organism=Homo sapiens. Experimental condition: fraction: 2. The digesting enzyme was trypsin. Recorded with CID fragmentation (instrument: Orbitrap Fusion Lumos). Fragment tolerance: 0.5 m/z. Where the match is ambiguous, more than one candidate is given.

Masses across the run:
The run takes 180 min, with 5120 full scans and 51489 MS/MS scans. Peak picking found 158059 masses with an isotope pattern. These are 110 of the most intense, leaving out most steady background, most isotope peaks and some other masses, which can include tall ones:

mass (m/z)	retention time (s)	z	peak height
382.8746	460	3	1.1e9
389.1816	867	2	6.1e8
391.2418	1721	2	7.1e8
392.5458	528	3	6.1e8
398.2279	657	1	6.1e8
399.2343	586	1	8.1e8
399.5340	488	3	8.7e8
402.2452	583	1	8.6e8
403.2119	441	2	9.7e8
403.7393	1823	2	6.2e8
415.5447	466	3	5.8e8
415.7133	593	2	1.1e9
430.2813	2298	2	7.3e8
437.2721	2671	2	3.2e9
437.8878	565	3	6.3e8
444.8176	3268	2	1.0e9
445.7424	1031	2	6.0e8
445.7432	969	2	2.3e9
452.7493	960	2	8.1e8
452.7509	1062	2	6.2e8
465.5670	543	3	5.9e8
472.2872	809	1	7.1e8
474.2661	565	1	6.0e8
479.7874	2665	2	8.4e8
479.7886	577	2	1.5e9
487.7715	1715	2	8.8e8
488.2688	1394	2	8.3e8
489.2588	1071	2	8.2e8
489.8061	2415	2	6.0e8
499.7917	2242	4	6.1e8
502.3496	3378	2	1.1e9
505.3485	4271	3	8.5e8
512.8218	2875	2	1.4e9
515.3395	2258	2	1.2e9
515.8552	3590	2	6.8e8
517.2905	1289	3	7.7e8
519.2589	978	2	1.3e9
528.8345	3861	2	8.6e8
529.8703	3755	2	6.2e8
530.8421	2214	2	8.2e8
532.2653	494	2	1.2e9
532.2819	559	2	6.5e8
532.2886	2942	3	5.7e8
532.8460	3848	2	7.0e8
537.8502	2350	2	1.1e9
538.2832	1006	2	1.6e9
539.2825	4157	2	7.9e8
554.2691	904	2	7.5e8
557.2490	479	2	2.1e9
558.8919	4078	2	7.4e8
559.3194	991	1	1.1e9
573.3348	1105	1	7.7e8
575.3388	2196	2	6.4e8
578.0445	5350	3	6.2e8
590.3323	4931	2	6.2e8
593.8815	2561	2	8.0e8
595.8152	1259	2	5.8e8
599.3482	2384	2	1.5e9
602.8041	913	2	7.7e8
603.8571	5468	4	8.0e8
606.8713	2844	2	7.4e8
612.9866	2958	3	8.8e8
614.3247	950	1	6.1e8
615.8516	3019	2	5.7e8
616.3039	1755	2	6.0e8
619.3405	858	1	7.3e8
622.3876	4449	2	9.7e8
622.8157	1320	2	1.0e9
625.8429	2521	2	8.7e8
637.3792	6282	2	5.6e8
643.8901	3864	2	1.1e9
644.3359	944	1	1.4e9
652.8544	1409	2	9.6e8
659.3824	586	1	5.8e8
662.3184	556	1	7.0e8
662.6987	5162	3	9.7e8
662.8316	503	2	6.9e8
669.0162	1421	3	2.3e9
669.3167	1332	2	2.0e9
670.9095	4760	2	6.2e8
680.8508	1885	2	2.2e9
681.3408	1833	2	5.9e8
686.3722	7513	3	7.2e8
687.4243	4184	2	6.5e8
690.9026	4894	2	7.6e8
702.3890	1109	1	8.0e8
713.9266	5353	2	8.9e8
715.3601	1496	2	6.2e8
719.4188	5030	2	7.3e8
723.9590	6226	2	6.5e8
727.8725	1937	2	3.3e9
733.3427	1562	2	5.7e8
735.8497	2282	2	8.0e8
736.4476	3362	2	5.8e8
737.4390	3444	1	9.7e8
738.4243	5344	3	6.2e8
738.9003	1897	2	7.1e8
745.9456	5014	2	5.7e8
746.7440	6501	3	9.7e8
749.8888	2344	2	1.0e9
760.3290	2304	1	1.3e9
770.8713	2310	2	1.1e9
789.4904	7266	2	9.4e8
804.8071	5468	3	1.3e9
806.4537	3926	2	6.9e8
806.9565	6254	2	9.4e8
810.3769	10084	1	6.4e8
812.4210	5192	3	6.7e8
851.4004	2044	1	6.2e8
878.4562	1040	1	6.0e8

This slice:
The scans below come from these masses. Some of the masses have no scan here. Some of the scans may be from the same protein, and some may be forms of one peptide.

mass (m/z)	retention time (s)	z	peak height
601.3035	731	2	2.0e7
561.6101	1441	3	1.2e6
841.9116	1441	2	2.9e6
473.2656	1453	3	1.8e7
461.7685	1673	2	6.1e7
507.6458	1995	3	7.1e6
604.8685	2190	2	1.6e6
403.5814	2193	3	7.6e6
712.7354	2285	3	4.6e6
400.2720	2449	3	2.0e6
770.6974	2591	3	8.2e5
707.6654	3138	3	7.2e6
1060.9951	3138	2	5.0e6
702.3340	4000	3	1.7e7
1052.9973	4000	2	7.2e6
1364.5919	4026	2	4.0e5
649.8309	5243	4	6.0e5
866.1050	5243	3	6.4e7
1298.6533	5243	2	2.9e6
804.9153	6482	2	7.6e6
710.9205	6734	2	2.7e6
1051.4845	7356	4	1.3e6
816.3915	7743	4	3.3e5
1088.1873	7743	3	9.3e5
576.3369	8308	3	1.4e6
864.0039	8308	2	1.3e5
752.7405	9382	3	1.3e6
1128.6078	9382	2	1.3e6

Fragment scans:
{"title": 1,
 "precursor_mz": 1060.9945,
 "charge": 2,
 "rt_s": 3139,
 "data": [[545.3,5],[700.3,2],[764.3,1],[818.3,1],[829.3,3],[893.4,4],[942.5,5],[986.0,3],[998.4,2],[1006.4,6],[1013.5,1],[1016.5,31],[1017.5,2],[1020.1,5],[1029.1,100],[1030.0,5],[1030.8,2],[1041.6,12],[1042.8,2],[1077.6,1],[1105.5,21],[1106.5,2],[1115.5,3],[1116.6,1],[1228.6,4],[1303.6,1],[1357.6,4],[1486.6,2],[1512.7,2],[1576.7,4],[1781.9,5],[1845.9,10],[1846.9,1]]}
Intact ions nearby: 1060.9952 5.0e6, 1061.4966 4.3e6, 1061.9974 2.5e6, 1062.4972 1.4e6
Ranked matches:
- (tmt)-EM(ox)EEELVPTGSEPGDTR - 99%
From: 182 kDa tankyrase-1-binding protein (TNKS1BP1, Q9C0C2)
Matched peaks:
y5: 545.3
b4: 764.3
y8: 818.3
b5: 893.4
b6: 1006.4
y10: 1016.5
y10 M+1: 1017.5
a7: 1077.6
b7: 1105.5
b7 M+1: 1106.5
y11: 1115.5
y11 M+1: 1116.6
y12: 1228.6
b9: 1303.6
y13: 1357.6
b12: 1576.7
b15: 1845.9
b15 M+1: 1846.9

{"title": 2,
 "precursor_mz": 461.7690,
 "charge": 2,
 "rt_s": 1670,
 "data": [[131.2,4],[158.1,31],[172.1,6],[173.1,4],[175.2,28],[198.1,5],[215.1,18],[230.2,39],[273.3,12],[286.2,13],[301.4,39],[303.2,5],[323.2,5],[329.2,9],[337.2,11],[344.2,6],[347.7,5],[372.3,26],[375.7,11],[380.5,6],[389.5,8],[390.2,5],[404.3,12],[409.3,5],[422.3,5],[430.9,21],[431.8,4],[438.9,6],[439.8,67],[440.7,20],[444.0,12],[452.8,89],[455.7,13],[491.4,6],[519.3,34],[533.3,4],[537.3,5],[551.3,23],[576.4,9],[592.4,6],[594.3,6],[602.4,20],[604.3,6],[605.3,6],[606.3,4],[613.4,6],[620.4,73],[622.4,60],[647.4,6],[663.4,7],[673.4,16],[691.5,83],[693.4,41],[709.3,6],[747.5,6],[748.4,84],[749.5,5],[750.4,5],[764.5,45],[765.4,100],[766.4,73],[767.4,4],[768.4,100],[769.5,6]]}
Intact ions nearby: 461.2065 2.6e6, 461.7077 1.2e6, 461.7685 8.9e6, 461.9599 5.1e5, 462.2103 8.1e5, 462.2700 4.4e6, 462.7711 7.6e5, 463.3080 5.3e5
Ranked matches:
- (tmt)-AAFTAGR - 99%
From: Enolase-phosphatase E1 (ENOPH1, Q9UHY7)
Matched peaks:
y1: 175.2
y2-NH3: 215.1
a1: 273.3
y3-NH3: 286.2
b1: 301.4
y3: 303.2
a2: 344.2
b2: 372.3
y4: 404.3
prec-H2O²⁺: 452.8
a3: 491.4
b3: 519.3
y5-H2O: 533.3
y5: 551.3
a4: 592.4
b4-H2O: 602.4
y6-H2O: 604.3
b4: 620.4
y6: 622.4
b5-H2O: 673.4
b5: 691.5
b6: 748.4
b6 M+1: 749.5

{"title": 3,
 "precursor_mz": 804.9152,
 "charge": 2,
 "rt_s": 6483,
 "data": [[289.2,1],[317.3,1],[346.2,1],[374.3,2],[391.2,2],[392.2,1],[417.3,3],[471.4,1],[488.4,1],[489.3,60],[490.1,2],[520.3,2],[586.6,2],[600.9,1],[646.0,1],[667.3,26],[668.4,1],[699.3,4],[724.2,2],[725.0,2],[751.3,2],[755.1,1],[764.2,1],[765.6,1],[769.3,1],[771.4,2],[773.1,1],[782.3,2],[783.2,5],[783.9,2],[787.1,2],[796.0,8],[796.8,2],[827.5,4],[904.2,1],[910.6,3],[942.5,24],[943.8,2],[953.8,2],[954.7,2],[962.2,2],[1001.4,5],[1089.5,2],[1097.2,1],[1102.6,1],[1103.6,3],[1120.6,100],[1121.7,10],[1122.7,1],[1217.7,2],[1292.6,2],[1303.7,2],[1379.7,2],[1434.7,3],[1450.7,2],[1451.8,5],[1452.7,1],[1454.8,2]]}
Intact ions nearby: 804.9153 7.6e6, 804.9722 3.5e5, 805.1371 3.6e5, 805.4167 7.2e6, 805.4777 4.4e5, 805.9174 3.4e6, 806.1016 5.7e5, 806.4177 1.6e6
Ranked matches:
- (tmt)-SGDPLQDFTLMR - 99%
From: CCAAT/enhancer-binding protein zeta (CEBPZ, Q03701)
Matched peaks:
b2: 374.3
b3: 489.3
b3 M+1: 490.1
y4: 520.3
y5: 667.3
y5 M+1: 668.4
b5: 699.3
y6: 782.3
prec-H2O²⁺: 796.0
b6: 827.5
b7: 942.5
y9-NH3: 1103.6
y9: 1120.6
y9 M+1: 1121.7
b10: 1303.7
b11: 1434.7

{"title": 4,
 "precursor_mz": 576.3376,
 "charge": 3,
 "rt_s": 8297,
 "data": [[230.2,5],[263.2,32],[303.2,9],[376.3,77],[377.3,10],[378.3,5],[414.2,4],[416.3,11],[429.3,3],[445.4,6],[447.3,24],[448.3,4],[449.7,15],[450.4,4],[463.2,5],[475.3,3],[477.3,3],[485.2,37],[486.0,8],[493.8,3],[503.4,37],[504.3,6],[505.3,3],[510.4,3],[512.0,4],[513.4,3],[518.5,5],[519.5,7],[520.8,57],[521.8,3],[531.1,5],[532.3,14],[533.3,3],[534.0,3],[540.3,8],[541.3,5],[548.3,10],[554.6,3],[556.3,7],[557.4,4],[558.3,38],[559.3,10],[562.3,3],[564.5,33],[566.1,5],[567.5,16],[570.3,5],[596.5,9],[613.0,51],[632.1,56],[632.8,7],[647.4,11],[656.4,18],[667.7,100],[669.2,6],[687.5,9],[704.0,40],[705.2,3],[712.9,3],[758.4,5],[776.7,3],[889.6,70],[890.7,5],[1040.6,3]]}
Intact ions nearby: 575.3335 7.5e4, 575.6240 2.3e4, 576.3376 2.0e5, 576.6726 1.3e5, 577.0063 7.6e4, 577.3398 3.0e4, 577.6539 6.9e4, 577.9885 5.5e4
Ranked matches:
- (tmt)-QLGAEVAAALASLQR - 90%
From: E3 ubiquitin-protein ligase TRIM68 (TRIM68, Q6AZZ1)
Matched peaks:
y2: 303.2
y3: 416.3
b7²⁺: 449.7
b8²⁺: 485.2
y4: 503.4
y4 M+1: 504.3
b3-H2O: 510.4
b9²⁺: 520.8
b11²⁺: 613.0
b12-H2O²⁺: 647.4
b12²⁺: 656.4
y6: 687.5
b13-H2O²⁺: 704.0
b13²⁺: 712.9
y7: 758.4
b9: 1040.6

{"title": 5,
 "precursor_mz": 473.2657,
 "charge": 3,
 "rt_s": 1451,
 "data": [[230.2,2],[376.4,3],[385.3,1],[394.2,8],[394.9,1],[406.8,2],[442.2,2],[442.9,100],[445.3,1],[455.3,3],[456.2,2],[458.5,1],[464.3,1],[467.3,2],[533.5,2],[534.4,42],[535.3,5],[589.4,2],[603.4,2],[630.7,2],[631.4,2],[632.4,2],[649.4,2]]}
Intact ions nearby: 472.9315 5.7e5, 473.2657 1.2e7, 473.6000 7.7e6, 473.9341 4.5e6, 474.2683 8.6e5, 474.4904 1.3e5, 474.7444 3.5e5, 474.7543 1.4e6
Ranked matches:
- (tmt)-RGYYN(deam)GTK(tmt) - 65%
From: Peptidyl-prolyl cis-trans isomerase-like 1 (PPIL1, Q9Y3C6), if the peptide is right
Matched peaks:
y1: 376.4
b5²⁺: 442.9
y3: 534.4
y3 M+1: 535.3
y4-NH3: 632.4

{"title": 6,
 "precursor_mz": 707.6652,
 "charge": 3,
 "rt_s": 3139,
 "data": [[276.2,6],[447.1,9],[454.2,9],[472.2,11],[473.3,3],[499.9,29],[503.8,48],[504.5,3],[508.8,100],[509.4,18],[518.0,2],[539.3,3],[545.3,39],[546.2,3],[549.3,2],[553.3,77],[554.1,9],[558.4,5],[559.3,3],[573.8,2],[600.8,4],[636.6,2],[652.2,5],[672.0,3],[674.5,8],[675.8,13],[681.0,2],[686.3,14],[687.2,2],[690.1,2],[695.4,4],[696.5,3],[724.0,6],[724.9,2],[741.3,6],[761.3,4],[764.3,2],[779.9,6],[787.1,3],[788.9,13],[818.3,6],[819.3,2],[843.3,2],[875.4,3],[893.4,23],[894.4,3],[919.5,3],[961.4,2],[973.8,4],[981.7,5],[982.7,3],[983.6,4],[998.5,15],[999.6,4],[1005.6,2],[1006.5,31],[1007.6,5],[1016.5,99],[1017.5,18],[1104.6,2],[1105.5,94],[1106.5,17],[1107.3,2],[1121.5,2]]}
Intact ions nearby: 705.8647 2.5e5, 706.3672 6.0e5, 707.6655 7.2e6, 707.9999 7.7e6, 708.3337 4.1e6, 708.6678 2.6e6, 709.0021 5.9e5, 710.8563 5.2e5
Same neutral mass as scan 1, at another charge and at about the same time. Shared peaks include that scan's b4, b5, b6, b7, y5, y8 and y10.
Ranked matches:
- (tmt)-EM(ox)EEELVPTGSEPGDTR - 99%
From: 182 kDa tankyrase-1-binding protein (TNKS1BP1, Q9C0C2)
Matched peaks:
y2: 276.2
b5²⁺: 447.1
y10-H2O²⁺: 499.9
b6²⁺: 503.8
y10²⁺: 508.8
y5: 545.3
y5 M+1: 546.2
y11-H2O²⁺: 549.3
b7²⁺: 553.3
y11²⁺: 558.4
b10²⁺: 681.0
y7: 761.3
b4: 764.3
b12-H2O²⁺: 779.9
b12²⁺: 788.9
y8: 818.3
y8 M+1: 819.3
b5-H2O: 875.4
b5: 893.4
b5 M+1: 894.4
y9: 919.5
y10-H2O: 998.5
y10-H2O M+1: 999.6
b6: 1006.5
b6 M+1: 1007.6
y10: 1016.5
y10 M+1: 1017.5
b7: 1105.5
b7 M+1: 1106.5

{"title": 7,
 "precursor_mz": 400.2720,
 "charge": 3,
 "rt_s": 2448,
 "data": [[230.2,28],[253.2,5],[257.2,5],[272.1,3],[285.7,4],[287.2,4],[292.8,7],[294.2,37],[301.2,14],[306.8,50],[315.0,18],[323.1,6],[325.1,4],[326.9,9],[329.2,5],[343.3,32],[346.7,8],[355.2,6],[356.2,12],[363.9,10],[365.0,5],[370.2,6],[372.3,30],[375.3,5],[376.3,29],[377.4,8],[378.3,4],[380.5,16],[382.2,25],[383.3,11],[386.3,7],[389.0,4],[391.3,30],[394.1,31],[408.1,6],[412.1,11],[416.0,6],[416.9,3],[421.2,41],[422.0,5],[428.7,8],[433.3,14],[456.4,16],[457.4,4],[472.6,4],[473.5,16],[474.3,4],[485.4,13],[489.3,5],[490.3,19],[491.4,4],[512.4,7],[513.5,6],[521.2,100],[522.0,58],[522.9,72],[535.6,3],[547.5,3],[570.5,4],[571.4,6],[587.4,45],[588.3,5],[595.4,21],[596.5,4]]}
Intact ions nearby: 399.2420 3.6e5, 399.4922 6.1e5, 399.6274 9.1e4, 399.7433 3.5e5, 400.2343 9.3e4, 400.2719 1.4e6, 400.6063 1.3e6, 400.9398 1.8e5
Ranked matches:
- (tmt)-LLRPGGK(tmt) - 99%
From: CCAAT/enhancer-binding protein zeta (CEBPZ, Q03701) (or a close relative)
Matched peaks:
y4²⁺: 294.2
b3²⁺: 306.8
b1: 343.3
y5²⁺: 372.3
y1: 376.3
y1 M+1: 377.4
y6²⁺: 428.7
y2: 433.3
b2: 456.4
b2 M+1: 457.4
y3: 490.3
y3 M+1: 491.4
y4: 587.4
y4 M+1: 588.3
b3-NH3: 595.4
b3-NH3 M+1: 596.5

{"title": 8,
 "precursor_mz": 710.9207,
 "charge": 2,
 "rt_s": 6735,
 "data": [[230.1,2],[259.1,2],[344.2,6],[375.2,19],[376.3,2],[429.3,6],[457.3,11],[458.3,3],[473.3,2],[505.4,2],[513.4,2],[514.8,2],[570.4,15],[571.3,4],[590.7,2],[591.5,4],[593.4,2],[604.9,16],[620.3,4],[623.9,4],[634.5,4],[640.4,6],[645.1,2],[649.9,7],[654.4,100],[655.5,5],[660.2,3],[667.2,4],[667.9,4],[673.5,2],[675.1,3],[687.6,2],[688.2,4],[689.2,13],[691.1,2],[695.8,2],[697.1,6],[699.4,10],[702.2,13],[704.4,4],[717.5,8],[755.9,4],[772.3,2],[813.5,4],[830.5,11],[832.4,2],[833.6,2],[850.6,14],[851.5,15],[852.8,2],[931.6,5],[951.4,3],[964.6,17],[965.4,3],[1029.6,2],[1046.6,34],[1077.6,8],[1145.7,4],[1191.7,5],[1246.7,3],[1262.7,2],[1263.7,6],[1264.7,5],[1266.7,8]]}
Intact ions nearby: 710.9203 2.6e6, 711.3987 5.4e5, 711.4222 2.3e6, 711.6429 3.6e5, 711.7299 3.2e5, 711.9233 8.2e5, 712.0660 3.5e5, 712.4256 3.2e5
Ranked matches:
- (tmt)-NILFLTDVTR - 99%
From: Enolase-phosphatase E1 (ENOPH1, Q9UHY7)
Matched peaks:
b1: 344.2
y3: 375.2
y3 M+1: 376.3
a2: 429.3
b2: 457.3
b2 M+1: 458.3
y4-NH3: 473.3
b3: 570.4
b3 M+1: 571.3
b4-H2O: 699.4
prec-H2O²⁺: 702.2
y6: 704.4
b4: 717.5
b5-NH3: 813.5
b5: 830.5
y7: 851.5
b6: 931.6
y8: 964.6
y8 M+1: 965.4
b7-NH3: 1029.6
b7: 1046.6
y9: 1077.6
b8: 1145.7
b9: 1246.7

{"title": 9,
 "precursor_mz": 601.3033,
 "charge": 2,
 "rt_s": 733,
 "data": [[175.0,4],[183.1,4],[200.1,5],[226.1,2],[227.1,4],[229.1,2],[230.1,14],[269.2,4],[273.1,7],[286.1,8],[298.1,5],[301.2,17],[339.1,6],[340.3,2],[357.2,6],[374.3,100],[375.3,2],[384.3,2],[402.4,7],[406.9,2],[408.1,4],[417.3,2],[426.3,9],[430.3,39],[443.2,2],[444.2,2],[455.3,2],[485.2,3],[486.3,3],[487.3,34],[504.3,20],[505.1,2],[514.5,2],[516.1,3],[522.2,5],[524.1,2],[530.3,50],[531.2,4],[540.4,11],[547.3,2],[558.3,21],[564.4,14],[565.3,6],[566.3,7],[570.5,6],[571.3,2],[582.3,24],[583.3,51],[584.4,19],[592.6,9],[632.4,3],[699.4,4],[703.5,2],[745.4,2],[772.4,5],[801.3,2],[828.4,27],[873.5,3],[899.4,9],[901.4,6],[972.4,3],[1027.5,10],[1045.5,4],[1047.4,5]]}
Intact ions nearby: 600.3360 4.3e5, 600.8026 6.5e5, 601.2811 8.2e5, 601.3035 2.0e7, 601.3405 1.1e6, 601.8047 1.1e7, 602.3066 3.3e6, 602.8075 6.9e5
Ranked matches:
- (tmt)-AEGDPEAQR - 99%
From: Presenilin-1 (PSEN1, P49768)
Matched peaks:
y1: 175.0
a1: 273.1
y2-NH3: 286.1
b1: 301.2
y3-NH3: 357.2
y3: 374.3
y3 M+1: 375.3
a2: 402.4
b2: 430.3
y4-H2O: 485.2
y4-NH3: 486.3
b3: 487.3
y5-H2O: 582.3
y5-NH3: 583.3
y5-NH3 M+1: 584.4
prec-H2O²⁺: 592.6
b5: 699.4
y7: 772.4
b6: 828.4
b7: 899.4
y8: 901.4
b8: 1027.5

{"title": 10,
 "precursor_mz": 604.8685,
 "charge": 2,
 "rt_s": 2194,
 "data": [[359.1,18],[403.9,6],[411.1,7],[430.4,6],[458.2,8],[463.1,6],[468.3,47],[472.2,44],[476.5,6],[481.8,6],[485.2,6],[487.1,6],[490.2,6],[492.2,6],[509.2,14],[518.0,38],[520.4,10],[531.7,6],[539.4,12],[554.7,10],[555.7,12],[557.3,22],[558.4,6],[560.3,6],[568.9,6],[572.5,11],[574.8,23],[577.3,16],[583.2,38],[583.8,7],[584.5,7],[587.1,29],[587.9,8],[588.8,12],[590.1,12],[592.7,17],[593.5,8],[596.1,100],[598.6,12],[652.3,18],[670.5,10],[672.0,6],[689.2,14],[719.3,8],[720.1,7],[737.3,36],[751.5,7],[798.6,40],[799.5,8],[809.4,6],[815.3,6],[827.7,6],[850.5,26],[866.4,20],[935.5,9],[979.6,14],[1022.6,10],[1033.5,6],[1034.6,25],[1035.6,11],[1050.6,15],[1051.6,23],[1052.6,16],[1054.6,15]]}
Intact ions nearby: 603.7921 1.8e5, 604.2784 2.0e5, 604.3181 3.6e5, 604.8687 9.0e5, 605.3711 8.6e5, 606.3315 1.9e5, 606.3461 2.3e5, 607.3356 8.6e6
Ranked matches:
- (tmt)-EVVLQHVR - 99%
From: Thrombomodulin (THBD, P07204)
Matched peaks:
b1: 359.1
y3: 411.1
a2: 430.4
b2: 458.2
b6²⁺: 468.3
b7²⁺: 518.0
b3-H2O or y4: 539.4
b3: 557.3
b3 M+1: 558.4
prec-H2O²⁺: 596.1
y5: 652.3
b4: 670.5
y6: 751.5
b5: 798.6
b5 M+1: 799.5
y7: 850.5
b6: 935.5
b7: 1034.6
b7 M+1: 1035.6

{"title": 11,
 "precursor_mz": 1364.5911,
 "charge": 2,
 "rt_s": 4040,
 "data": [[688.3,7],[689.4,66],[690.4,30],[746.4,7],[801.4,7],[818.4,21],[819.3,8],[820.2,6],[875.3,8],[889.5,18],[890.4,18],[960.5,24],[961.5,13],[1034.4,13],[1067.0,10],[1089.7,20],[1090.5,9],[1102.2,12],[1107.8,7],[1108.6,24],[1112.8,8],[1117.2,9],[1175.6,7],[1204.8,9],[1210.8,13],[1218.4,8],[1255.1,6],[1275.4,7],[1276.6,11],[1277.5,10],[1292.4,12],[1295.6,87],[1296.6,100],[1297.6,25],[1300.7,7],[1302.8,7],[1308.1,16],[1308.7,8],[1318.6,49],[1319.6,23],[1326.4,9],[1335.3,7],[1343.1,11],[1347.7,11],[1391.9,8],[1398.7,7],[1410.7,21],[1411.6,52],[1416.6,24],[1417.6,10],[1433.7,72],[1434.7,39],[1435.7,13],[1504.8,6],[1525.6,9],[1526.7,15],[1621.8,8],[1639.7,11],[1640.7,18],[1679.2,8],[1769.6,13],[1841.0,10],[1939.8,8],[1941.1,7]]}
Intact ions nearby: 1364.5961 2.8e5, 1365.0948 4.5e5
Ranked matches:
- (tmt)-ESQDTVAENDDGGFSEEWEAQR - 90%
From: Presenilin-1 (PSEN1, P49768)
Matched peaks:
y5 or b4: 689.4
y6-NH3: 801.4
y6: 818.4
y6 M+1: 819.3
b6: 889.5
b7: 960.5
b7 M+1: 961.5
y8: 1034.4
b8: 1089.7
b8 M+1: 1090.5
a9: 1175.6
y11: 1295.6
b10-H2O: 1300.7
b10: 1318.6
b10 M+1: 1319.6
y12: 1410.7
b11-NH3: 1416.6
b11-NH3 M+1: 1417.6
b11: 1433.7
b11 M+1: 1434.7
y13: 1525.6
y14: 1639.7

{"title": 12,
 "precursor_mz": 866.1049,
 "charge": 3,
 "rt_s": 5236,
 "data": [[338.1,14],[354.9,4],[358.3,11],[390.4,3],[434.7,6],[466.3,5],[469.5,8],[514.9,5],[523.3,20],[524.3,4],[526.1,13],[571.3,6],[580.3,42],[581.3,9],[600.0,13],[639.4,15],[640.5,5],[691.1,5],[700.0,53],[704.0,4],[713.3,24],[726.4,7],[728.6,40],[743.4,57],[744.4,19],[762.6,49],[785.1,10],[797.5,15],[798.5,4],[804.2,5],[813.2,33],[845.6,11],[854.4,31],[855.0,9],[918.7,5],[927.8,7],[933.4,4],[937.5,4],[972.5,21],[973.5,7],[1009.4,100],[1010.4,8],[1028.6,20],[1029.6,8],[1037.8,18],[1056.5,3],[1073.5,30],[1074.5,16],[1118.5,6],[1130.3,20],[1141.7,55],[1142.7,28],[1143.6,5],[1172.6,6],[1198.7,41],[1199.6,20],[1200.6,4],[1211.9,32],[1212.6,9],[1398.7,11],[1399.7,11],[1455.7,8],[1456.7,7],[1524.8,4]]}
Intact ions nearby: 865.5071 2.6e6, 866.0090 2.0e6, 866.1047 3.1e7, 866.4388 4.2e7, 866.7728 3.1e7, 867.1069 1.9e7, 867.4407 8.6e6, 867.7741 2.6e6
Ranked matches:
- (tmt)-QPALSAAC(cam)LGPEVTTQYGGQYR - 99%
From: Acylamino-acid-releasing enzyme (APEH, P13798)
Matched peaks:
y2: 338.1
b1: 358.3
y3: 466.3
y4: 523.3
y4 M+1: 524.3
y5: 580.3
y5 M+1: 581.3
b10²⁺: 600.0
b4: 639.4
b4 M+1: 640.5
y12²⁺: 700.0
b12-H2O²⁺: 704.0
b12²⁺: 713.3
b5: 726.4
y13²⁺: 728.6
y6: 743.4
y6 M+1: 744.4
b13²⁺: 762.6
y14²⁺: 785.1
b6: 797.5
b6 M+1: 798.5
b14²⁺: 813.2
y7-NH3 or b15-H2O²⁺: 854.4
b16-H2O²⁺: 918.7
y8: 972.5
y8 M+1: 973.5
b17²⁺: 1009.4
b8: 1028.6
b8 M+1: 1029.6
b18²⁺: 1037.8
y9-NH3: 1056.5
y9: 1073.5
y9 M+1: 1074.5
b20²⁺: 1130.3
b9: 1141.7
b9 M+1: 1142.7
y10: 1172.6
b10: 1198.7
b10 M+1: 1199.6
b21²⁺: 1211.9
y12: 1398.7
y12 M+1: 1399.7
y13: 1455.7
y13 M+1: 1456.7

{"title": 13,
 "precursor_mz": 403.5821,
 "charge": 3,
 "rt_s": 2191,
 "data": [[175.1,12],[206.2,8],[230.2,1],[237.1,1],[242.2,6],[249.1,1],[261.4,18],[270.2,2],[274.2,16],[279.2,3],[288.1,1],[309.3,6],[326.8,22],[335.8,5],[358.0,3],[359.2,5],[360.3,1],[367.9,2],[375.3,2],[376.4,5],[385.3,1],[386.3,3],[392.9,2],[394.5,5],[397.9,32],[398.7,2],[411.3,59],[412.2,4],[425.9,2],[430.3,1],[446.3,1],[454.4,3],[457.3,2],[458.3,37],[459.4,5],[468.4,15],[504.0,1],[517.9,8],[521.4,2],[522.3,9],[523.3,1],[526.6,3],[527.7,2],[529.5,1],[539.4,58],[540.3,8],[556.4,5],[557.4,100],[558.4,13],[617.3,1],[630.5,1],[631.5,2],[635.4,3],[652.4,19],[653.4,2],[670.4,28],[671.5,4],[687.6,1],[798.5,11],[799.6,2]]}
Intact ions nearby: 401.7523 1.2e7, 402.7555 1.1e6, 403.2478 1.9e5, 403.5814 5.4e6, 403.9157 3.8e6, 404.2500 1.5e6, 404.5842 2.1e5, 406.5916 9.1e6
Same neutral mass as scan 10, in a different charge state and at about the same time. Recurring here: scan 10's b2, b3, b4, b5, b6²⁺, b7²⁺, y3 and y5.
Ranked matches:
- (tmt)-EVVLQHVR - 99%
From: Thrombomodulin (THBD, P07204)
Matched peaks:
y1: 175.1
y3²⁺: 206.2
y4²⁺: 270.2
y2: 274.2
y5²⁺ or b4-H2O²⁺: 326.8
b4²⁺: 335.8
b1: 359.2
b1 M+1: 360.3
y6²⁺: 376.4
prec-H2O³⁺: 397.9
y3: 411.3
y3 M+1: 412.2
y7²⁺: 425.9
b2: 458.3
b6²⁺: 468.4
b7²⁺: 517.9
y4-NH3: 522.3
y4-NH3 M+1: 523.3
y4: 539.4
y4 M+1: 540.3
b3: 557.4
b3 M+1: 558.4
y5-NH3: 635.4
y5: 652.4
y5 M+1: 653.4
b4: 670.4
b4 M+1: 671.5
b5: 798.5
b5 M+1: 799.6

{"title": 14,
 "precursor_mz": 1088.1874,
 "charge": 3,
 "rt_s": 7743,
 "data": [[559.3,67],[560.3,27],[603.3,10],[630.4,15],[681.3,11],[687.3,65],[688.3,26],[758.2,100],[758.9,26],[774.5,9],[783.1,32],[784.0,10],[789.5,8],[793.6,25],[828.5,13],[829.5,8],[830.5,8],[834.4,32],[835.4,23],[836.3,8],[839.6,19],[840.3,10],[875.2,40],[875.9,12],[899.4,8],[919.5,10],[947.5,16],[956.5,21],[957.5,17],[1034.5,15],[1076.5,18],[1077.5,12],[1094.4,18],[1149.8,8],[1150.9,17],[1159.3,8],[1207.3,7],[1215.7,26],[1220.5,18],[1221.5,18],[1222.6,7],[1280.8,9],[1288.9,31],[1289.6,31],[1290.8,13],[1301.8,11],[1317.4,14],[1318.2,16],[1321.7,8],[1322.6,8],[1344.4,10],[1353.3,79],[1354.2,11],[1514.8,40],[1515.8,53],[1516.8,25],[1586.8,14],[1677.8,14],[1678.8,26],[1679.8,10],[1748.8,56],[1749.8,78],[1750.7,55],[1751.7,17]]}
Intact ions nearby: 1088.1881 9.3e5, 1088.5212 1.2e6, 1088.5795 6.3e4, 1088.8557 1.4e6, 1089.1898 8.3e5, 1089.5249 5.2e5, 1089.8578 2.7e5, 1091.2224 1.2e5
Ranked matches:
- (tmt)-GC(cam)GVGQMDWTQDLAPQNVELFGAPSEAR - 99%
From: 182 kDa tankyrase-1-binding protein (TNKS1BP1, Q9C0C2)
Matched peaks:
y5: 559.3
y5 M+1: 560.3
b4: 603.3
y6: 630.4
y7: 687.3
y7 M+1: 688.3
y14²⁺: 758.2
y15²⁺: 793.6
y8: 834.4
b14²⁺: 875.2
b7: 919.5
y9: 947.5
b8: 1034.5
y10: 1076.5
y10 M+1: 1077.5
b18²⁺: 1094.4
b19-H2O²⁺: 1149.8
b9: 1220.5
b21²⁺: 1288.9
y12: 1289.6
y12 M+1: 1290.8
b22²⁺: 1317.4
b10 or y24-H2O²⁺: 1321.7
y14: 1514.8
b13: 1677.8
b14: 1748.8

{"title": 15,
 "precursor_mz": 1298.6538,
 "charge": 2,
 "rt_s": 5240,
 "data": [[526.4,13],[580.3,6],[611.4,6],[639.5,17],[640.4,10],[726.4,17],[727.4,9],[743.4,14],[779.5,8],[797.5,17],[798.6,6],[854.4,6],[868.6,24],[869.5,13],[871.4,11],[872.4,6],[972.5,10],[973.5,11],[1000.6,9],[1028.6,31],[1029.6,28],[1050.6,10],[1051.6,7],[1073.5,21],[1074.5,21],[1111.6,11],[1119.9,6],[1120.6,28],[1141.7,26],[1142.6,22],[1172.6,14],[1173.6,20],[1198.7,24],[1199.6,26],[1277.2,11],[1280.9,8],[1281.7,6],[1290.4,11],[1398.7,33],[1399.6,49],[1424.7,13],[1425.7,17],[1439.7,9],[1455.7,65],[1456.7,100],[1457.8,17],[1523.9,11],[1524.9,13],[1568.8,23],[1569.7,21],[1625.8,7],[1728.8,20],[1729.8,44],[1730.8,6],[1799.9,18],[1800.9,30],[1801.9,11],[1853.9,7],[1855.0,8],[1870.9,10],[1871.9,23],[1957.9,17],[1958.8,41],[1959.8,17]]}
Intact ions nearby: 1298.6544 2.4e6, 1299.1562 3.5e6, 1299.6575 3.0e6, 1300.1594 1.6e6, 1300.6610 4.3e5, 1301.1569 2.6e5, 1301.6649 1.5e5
The same neutral mass as scan 12, at another charge and at about the same time. Recurring here: scan 12's b10, y5, y6, y8, y9, y10, y12 and y13.
Ranked matches:
- (tmt)-QPALSAAC(cam)LGPEVTTQYGGQYR - 99%
From: Acylamino-acid-releasing enzyme (APEH, P13798)
Matched peaks:
b3: 526.4
y5: 580.3
a4: 611.4
b4: 639.5
b5: 726.4
b5 M+1: 727.4
y6: 743.4
b6-H2O: 779.5
b6: 797.5
b6 M+1: 798.6
y7-NH3: 854.4
b7: 868.6
b7 M+1: 869.5
y7: 871.4
y7 M+1: 872.4
y8: 972.5
a8: 1000.6
b8: 1028.6
y9: 1073.5
y21²⁺: 1119.9
b9: 1141.7
b9 M+1: 1142.6
y10: 1172.6
b10: 1198.7
y12: 1398.7
b12: 1424.7
y13: 1455.7
b13: 1523.9
b13 M+1: 1524.9
y14: 1568.8
y14 M+1: 1569.7
y15: 1728.8
y16: 1799.9
b16: 1853.9
b16 M+1: 1855.0
y17: 1870.9
y18: 1957.9

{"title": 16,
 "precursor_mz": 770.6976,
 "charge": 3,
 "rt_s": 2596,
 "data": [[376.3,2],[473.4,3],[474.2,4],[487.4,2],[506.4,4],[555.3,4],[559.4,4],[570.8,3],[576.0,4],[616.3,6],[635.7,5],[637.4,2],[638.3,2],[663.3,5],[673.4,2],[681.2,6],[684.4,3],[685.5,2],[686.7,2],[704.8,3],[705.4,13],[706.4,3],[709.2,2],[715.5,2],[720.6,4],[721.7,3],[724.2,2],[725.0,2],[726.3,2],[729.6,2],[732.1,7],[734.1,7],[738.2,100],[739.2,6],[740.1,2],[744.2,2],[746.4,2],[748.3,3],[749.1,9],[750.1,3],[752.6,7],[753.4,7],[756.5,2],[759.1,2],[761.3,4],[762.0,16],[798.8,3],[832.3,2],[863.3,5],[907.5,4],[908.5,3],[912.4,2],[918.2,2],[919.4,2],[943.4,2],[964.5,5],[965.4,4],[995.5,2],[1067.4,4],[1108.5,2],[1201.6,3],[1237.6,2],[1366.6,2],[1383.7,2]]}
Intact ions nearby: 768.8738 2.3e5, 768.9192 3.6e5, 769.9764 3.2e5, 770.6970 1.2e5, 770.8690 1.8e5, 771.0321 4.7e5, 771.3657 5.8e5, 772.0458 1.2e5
Ranked matches:
- (tmt)-AS(ph)RVPSSDEEVVEEPQSR - 30%
- (tmt)-ASRVPS(ph)SDEEVVEEPQSR - 25%
- (tmt)-ASRVPSS(ph)DEEVVEEPQSR - 20%
From: 182 kDa tankyrase-1-binding protein (TNKS1BP1, Q9C0C2), if the peptide is right
Matched peaks under the best match:
y4: 487.4
b8-H3PO4²⁺: 506.4
b9-H3PO4²⁺: 570.8
y5: 616.3
b10²⁺: 684.4
b4-H2O: 705.4
prec-H3PO4³⁺: 738.2
b13-H3PO4²⁺: 798.8
b14-H3PO4²⁺: 863.3
b6: 907.5
y10: 1201.6

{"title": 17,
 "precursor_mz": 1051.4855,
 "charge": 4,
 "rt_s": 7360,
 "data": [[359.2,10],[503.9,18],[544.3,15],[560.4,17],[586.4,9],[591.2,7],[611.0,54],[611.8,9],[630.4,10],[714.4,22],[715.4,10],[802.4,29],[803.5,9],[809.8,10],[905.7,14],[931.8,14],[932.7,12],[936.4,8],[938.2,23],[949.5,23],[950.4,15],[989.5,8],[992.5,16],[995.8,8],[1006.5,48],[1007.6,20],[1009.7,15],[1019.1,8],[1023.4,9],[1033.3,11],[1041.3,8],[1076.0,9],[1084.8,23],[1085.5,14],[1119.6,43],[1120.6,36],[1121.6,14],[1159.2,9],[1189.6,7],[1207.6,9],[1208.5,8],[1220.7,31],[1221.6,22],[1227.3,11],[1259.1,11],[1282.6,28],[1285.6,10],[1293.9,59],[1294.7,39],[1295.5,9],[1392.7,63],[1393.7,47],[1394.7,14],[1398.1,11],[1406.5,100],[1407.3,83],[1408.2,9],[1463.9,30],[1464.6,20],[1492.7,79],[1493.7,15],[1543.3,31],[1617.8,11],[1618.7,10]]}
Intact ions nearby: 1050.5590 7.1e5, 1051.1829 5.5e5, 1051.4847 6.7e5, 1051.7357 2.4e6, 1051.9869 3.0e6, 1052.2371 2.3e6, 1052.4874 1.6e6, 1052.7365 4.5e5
Ranked matches:
- (tmt)-DLQSEFGITGDPQPSSFSPSSWC(cam)QGASQDYGLGGASPR - 90%
From: 182 kDa tankyrase-1-binding protein (TNKS1BP1, Q9C0C2)
Matched peaks:
y3: 359.2
b7²⁺: 503.9
y6: 544.3
b3: 586.4
b9²⁺: 611.0
y8: 714.4
y8 M+1: 715.4
b5: 802.4
b5 M+1: 803.5
y17²⁺: 905.7
b6: 949.5
b6 M+1: 950.4
b7-NH3: 989.5
y10: 992.5
b7: 1006.5
b7 M+1: 1007.6
y20²⁺: 1041.3
y21²⁺: 1084.8
b8: 1119.6
y12-H2O: 1189.6
y12: 1207.6
y12 M+1: 1208.5
b9: 1220.7
b9 M+1: 1221.6
y25²⁺: 1293.9
b11: 1392.7
b11 M+1: 1393.7
y27²⁺: 1406.5
y28²⁺: 1463.9
b13: 1617.8
b13 M+1: 1618.7

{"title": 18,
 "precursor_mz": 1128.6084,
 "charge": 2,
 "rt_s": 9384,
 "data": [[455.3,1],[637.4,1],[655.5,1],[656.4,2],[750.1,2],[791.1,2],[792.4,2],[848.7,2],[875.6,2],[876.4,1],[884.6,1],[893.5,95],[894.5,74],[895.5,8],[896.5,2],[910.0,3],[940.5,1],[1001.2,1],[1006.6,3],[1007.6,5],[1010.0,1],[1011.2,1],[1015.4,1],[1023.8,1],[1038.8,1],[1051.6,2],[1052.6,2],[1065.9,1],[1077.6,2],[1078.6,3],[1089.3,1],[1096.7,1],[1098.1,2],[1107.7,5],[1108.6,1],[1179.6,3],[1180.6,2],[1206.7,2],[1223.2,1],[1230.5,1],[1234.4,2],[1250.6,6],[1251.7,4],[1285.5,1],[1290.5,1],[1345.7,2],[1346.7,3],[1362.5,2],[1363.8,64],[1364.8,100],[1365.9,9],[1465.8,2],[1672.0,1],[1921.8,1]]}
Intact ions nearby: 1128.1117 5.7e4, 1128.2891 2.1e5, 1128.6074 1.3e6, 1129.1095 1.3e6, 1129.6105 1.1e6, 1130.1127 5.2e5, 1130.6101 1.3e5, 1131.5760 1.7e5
Ranked matches:
- (tmt)-QYASLTGTQALPPLFSLGY - 85%
From: Neutral alpha-glucosidase AB (GANAB, Q14697)
Matched peaks:
y8 or b6: 893.5
y9: 1006.6
b8: 1051.6
b8 M+1: 1052.6
b9: 1179.6
b9 M+1: 1180.6
b10: 1250.6
b10 M+1: 1251.7
y13: 1363.8

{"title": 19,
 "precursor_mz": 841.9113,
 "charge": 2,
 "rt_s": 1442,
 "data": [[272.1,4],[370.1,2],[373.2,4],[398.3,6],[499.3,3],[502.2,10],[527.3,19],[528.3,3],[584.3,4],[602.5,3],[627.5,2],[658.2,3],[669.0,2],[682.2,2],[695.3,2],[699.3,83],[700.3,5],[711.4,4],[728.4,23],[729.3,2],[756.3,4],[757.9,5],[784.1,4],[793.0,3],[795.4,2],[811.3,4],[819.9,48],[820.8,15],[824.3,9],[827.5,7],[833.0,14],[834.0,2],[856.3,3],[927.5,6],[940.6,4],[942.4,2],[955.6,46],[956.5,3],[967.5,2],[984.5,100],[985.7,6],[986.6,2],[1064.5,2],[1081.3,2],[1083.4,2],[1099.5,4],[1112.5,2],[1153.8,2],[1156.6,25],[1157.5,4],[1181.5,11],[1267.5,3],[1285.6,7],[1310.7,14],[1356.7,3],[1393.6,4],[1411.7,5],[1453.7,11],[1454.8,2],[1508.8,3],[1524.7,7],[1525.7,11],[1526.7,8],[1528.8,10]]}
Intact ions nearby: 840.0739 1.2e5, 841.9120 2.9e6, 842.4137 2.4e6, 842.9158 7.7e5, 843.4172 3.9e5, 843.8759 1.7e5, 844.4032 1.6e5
Ranked matches:
- (tmt)-PAEGDGAQPEETPR - 99%
From: Neutral alpha-glucosidase AB (GANAB, Q14697)
Matched peaks:
y2: 272.1
y3: 373.2
b2: 398.3
a3: 499.3
y4: 502.2
b3: 527.3
b3 M+1: 528.3
b4: 584.3
b5: 699.3
b5 M+1: 700.3
y6-NH3: 711.4
y6: 728.4
y6 M+1: 729.3
b6: 756.3
b7: 827.5
prec-H2O²⁺: 833.0
b8: 955.6
b8 M+1: 956.5
y9-NH3: 967.5
y9: 984.5
y10: 1099.5
y11: 1156.6
y11 M+1: 1157.5
b10: 1181.5
y12-H2O: 1267.5
y12: 1285.6
b11: 1310.7
y13: 1356.7
b12-H2O: 1393.6
b12: 1411.7
b13: 1508.8

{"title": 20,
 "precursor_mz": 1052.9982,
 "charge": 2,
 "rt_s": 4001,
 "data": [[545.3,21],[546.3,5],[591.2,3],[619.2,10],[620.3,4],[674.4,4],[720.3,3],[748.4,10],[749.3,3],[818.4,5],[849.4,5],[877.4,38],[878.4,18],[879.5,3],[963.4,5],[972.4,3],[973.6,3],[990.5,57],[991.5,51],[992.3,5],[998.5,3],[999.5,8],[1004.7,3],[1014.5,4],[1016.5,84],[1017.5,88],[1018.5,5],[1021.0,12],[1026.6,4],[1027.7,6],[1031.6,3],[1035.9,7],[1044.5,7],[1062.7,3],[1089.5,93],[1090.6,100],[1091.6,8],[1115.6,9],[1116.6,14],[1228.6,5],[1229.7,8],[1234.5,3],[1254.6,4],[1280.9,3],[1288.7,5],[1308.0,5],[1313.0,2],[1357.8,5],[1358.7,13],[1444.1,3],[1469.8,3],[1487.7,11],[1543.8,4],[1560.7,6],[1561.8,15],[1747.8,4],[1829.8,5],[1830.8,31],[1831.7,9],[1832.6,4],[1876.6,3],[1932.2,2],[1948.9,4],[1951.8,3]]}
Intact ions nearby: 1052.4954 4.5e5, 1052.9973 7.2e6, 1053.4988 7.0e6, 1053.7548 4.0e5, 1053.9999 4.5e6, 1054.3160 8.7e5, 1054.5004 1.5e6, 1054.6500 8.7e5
Against scan 6, the neutral mass is about 15.99 Da lighter. Recurring here: that scan's y5, y8 and y10. Shifted by that mass: scan 6's b4 to 748.4, b5 to 877.4, b6 to 990.5, b7 to 1089.5.
Ranked matches:
- (tmt)-EMEEELVPTGSEPGDTR - 99%
From: 182 kDa tankyrase-1-binding protein (TNKS1BP1, Q9C0C2)
Matched peaks:
y5: 545.3
y5 M+1: 546.3
a3: 591.2
b3: 619.2
b3 M+1: 620.3
y6: 674.4
a4: 720.3
b4: 748.4
b4 M+1: 749.3
y8: 818.4
a5: 849.4
b5: 877.4
b5 M+1: 878.4
b6-H2O: 972.4
b6: 990.5
y10-H2O: 998.5
y10-NH3: 999.5
y10: 1016.5
b7: 1089.5
y11: 1115.6
y12: 1228.6
y13: 1357.8
y14-NH3: 1469.8
b12-NH3: 1543.8
b12: 1560.7
b15: 1829.8

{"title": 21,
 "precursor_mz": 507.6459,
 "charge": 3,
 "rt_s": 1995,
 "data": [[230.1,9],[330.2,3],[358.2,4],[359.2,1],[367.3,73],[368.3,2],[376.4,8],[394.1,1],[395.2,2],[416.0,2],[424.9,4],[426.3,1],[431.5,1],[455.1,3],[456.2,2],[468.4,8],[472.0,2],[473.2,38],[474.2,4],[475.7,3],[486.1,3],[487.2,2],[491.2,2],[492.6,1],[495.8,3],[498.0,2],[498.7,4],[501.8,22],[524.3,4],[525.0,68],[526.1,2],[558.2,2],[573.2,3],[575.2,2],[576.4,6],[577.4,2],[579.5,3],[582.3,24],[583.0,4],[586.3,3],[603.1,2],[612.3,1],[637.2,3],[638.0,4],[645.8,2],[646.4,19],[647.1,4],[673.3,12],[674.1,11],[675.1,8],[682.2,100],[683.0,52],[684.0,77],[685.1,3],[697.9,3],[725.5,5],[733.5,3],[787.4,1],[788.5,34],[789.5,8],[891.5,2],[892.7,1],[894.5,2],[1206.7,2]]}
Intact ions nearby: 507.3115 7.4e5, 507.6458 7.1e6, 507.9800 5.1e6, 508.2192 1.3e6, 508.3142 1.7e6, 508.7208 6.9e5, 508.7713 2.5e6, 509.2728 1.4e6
Ranked matches:
- (tmt)-QDISDK(tmt)K(tmt) - 99%
From: Calcium-binding protein 39 (CAB39, Q9Y376)
Matched peaks:
a1: 330.2
y2²⁺: 367.3
y1: 376.4
y3²⁺: 424.9
y4²⁺: 468.4
b2: 473.2
b2 M+1: 474.2
prec-H2O³⁺: 501.8
y5²⁺: 525.0
y6²⁺: 582.3
b3: 586.3
b4: 673.3
y2: 733.5
b5: 788.5
b5 M+1: 789.5

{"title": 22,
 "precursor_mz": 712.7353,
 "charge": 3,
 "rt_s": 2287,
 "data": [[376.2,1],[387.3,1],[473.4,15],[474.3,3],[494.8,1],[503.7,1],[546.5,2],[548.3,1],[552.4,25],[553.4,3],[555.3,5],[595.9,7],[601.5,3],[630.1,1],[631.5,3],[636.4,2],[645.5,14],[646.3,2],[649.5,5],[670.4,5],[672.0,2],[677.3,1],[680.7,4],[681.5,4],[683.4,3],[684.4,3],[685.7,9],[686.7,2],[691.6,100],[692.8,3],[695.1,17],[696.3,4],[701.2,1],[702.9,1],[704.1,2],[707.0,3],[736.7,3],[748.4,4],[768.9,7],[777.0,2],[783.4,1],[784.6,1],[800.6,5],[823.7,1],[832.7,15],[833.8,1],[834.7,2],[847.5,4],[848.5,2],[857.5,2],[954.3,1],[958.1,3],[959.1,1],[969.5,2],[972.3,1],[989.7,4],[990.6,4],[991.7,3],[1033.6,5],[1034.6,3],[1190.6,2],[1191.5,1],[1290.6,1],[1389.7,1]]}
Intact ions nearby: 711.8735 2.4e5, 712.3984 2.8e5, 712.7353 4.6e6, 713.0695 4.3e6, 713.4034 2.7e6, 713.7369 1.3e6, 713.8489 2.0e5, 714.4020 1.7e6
Ranked matches:
- (tmt)-GK(tmt)ENTDSVVM(ox)QPK(tmt) - 99%
From: CCAAT/enhancer-binding protein zeta (CEBPZ, Q03701)
Matched peaks:
y2: 473.4
y2 M+1: 474.3
b6²⁺: 552.4
b7²⁺: 595.9
y3: 601.5
b8²⁺: 645.5
b9-H2O²⁺: 685.7
b9²⁺: 695.1
prec-H2O³⁺: 707.0
y4: 748.4
b11²⁺: 832.7
y5: 847.5
y5 M+1: 848.5
y7: 1033.6
y7 M+1: 1034.6
b7: 1190.6
b7 M+1: 1191.5

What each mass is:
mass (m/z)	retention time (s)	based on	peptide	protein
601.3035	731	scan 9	(tmt)-AEGDPEAQR	PSEN1
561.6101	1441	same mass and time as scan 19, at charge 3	(tmt)-PAEGDGAQPEETPR	GANAB
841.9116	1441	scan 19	(tmt)-PAEGDGAQPEETPR	GANAB
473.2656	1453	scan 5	(tmt)-RGYYN(deam)GTK(tmt) (uncertain)	PPIL1, if the peptide is right
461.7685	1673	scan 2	(tmt)-AAFTAGR	ENOPH1
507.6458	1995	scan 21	(tmt)-QDISDK(tmt)K(tmt)	CAB39
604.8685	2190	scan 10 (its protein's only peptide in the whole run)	(tmt)-EVVLQHVR	THBD (rests on one peptide)
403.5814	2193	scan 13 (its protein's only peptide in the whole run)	(tmt)-EVVLQHVR	THBD (rests on one peptide)
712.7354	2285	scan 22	(tmt)-GK(tmt)ENTDSVVM(ox)QPK(tmt)	CEBPZ
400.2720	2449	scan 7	(tmt)-LLRPGGK(tmt)	CEBPZ (or a close relative)
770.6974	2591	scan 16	(tmt)-AS(ph)RVPSSDEEVVEEPQSR (only a guess)	TNKS1BP1, if the peptide is right
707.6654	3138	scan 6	(tmt)-EM(ox)EEELVPTGSEPGDTR	TNKS1BP1
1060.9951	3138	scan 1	(tmt)-EM(ox)EEELVPTGSEPGDTR	TNKS1BP1
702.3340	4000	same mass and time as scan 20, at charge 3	(tmt)-EMEEELVPTGSEPGDTR	TNKS1BP1
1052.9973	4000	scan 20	(tmt)-EMEEELVPTGSEPGDTR	TNKS1BP1
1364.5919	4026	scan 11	(tmt)-ESQDTVAENDDGGFSEEWEAQR	PSEN1
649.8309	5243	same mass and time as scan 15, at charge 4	(tmt)-QPALSAAC(cam)LGPEVTTQYGGQYR	APEH
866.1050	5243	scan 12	(tmt)-QPALSAAC(cam)LGPEVTTQYGGQYR	APEH
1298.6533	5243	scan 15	(tmt)-QPALSAAC(cam)LGPEVTTQYGGQYR	APEH
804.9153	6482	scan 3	(tmt)-SGDPLQDFTLMR	CEBPZ
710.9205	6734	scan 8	(tmt)-NILFLTDVTR	ENOPH1
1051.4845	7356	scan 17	(tmt)-DLQSEFGITGDPQPSSFSPSSWC(cam)QGASQDYGLGGASPR	TNKS1BP1
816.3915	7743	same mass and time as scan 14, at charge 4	(tmt)-GC(cam)GVGQMDWTQDLAPQNVELFGAPSEAR	TNKS1BP1
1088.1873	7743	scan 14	(tmt)-GC(cam)GVGQMDWTQDLAPQNVELFGAPSEAR	TNKS1BP1
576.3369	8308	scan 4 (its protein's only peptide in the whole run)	(tmt)-QLGAEVAAALASLQR	TRIM68 (rests on one peptide)
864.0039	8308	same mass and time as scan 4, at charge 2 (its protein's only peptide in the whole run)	(tmt)-QLGAEVAAALASLQR	TRIM68 (rests on one peptide)
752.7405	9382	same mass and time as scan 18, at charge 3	(tmt)-QYASLTGTQALPPLFSLGY	GANAB
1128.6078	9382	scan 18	(tmt)-QYASLTGTQALPPLFSLGY	GANAB

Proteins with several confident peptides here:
- Scans 1, 6, 14, 17 and 20: 3 peptides of 182 kDa tankyrase-1-binding protein (TNKS1BP1, Q9C0C2). These scans cover residues 19-35, 727-764 and 1336-1363 of its 1729 residues. Scan 16 may belong here too.
- Scans 2 and 8: 2 peptides of Enolase-phosphatase E1 (ENOPH1, Q9UHY7). These scans cover residues 120-126 and 206-215 of its 261 residues.
- Scans 3, 7 and 22: 3 peptides of CCAAT/enhancer-binding protein zeta (CEBPZ, Q03701). These scans cover residues 176-182, 743-754 and 769-781 of its 1054 residues. 1 of the peptides could also come from a close relative.
- Scans 9 and 11: 2 peptides of Presenilin-1 (PSEN1, P49768). These scans cover residues 299-307 and 323-344 of its 467 residues.
- Scans 18 and 19: 2 peptides of Neutral alpha-glucosidase AB (GANAB, Q14697). These scans cover residues 193-206 and 378-396 of its 944 residues.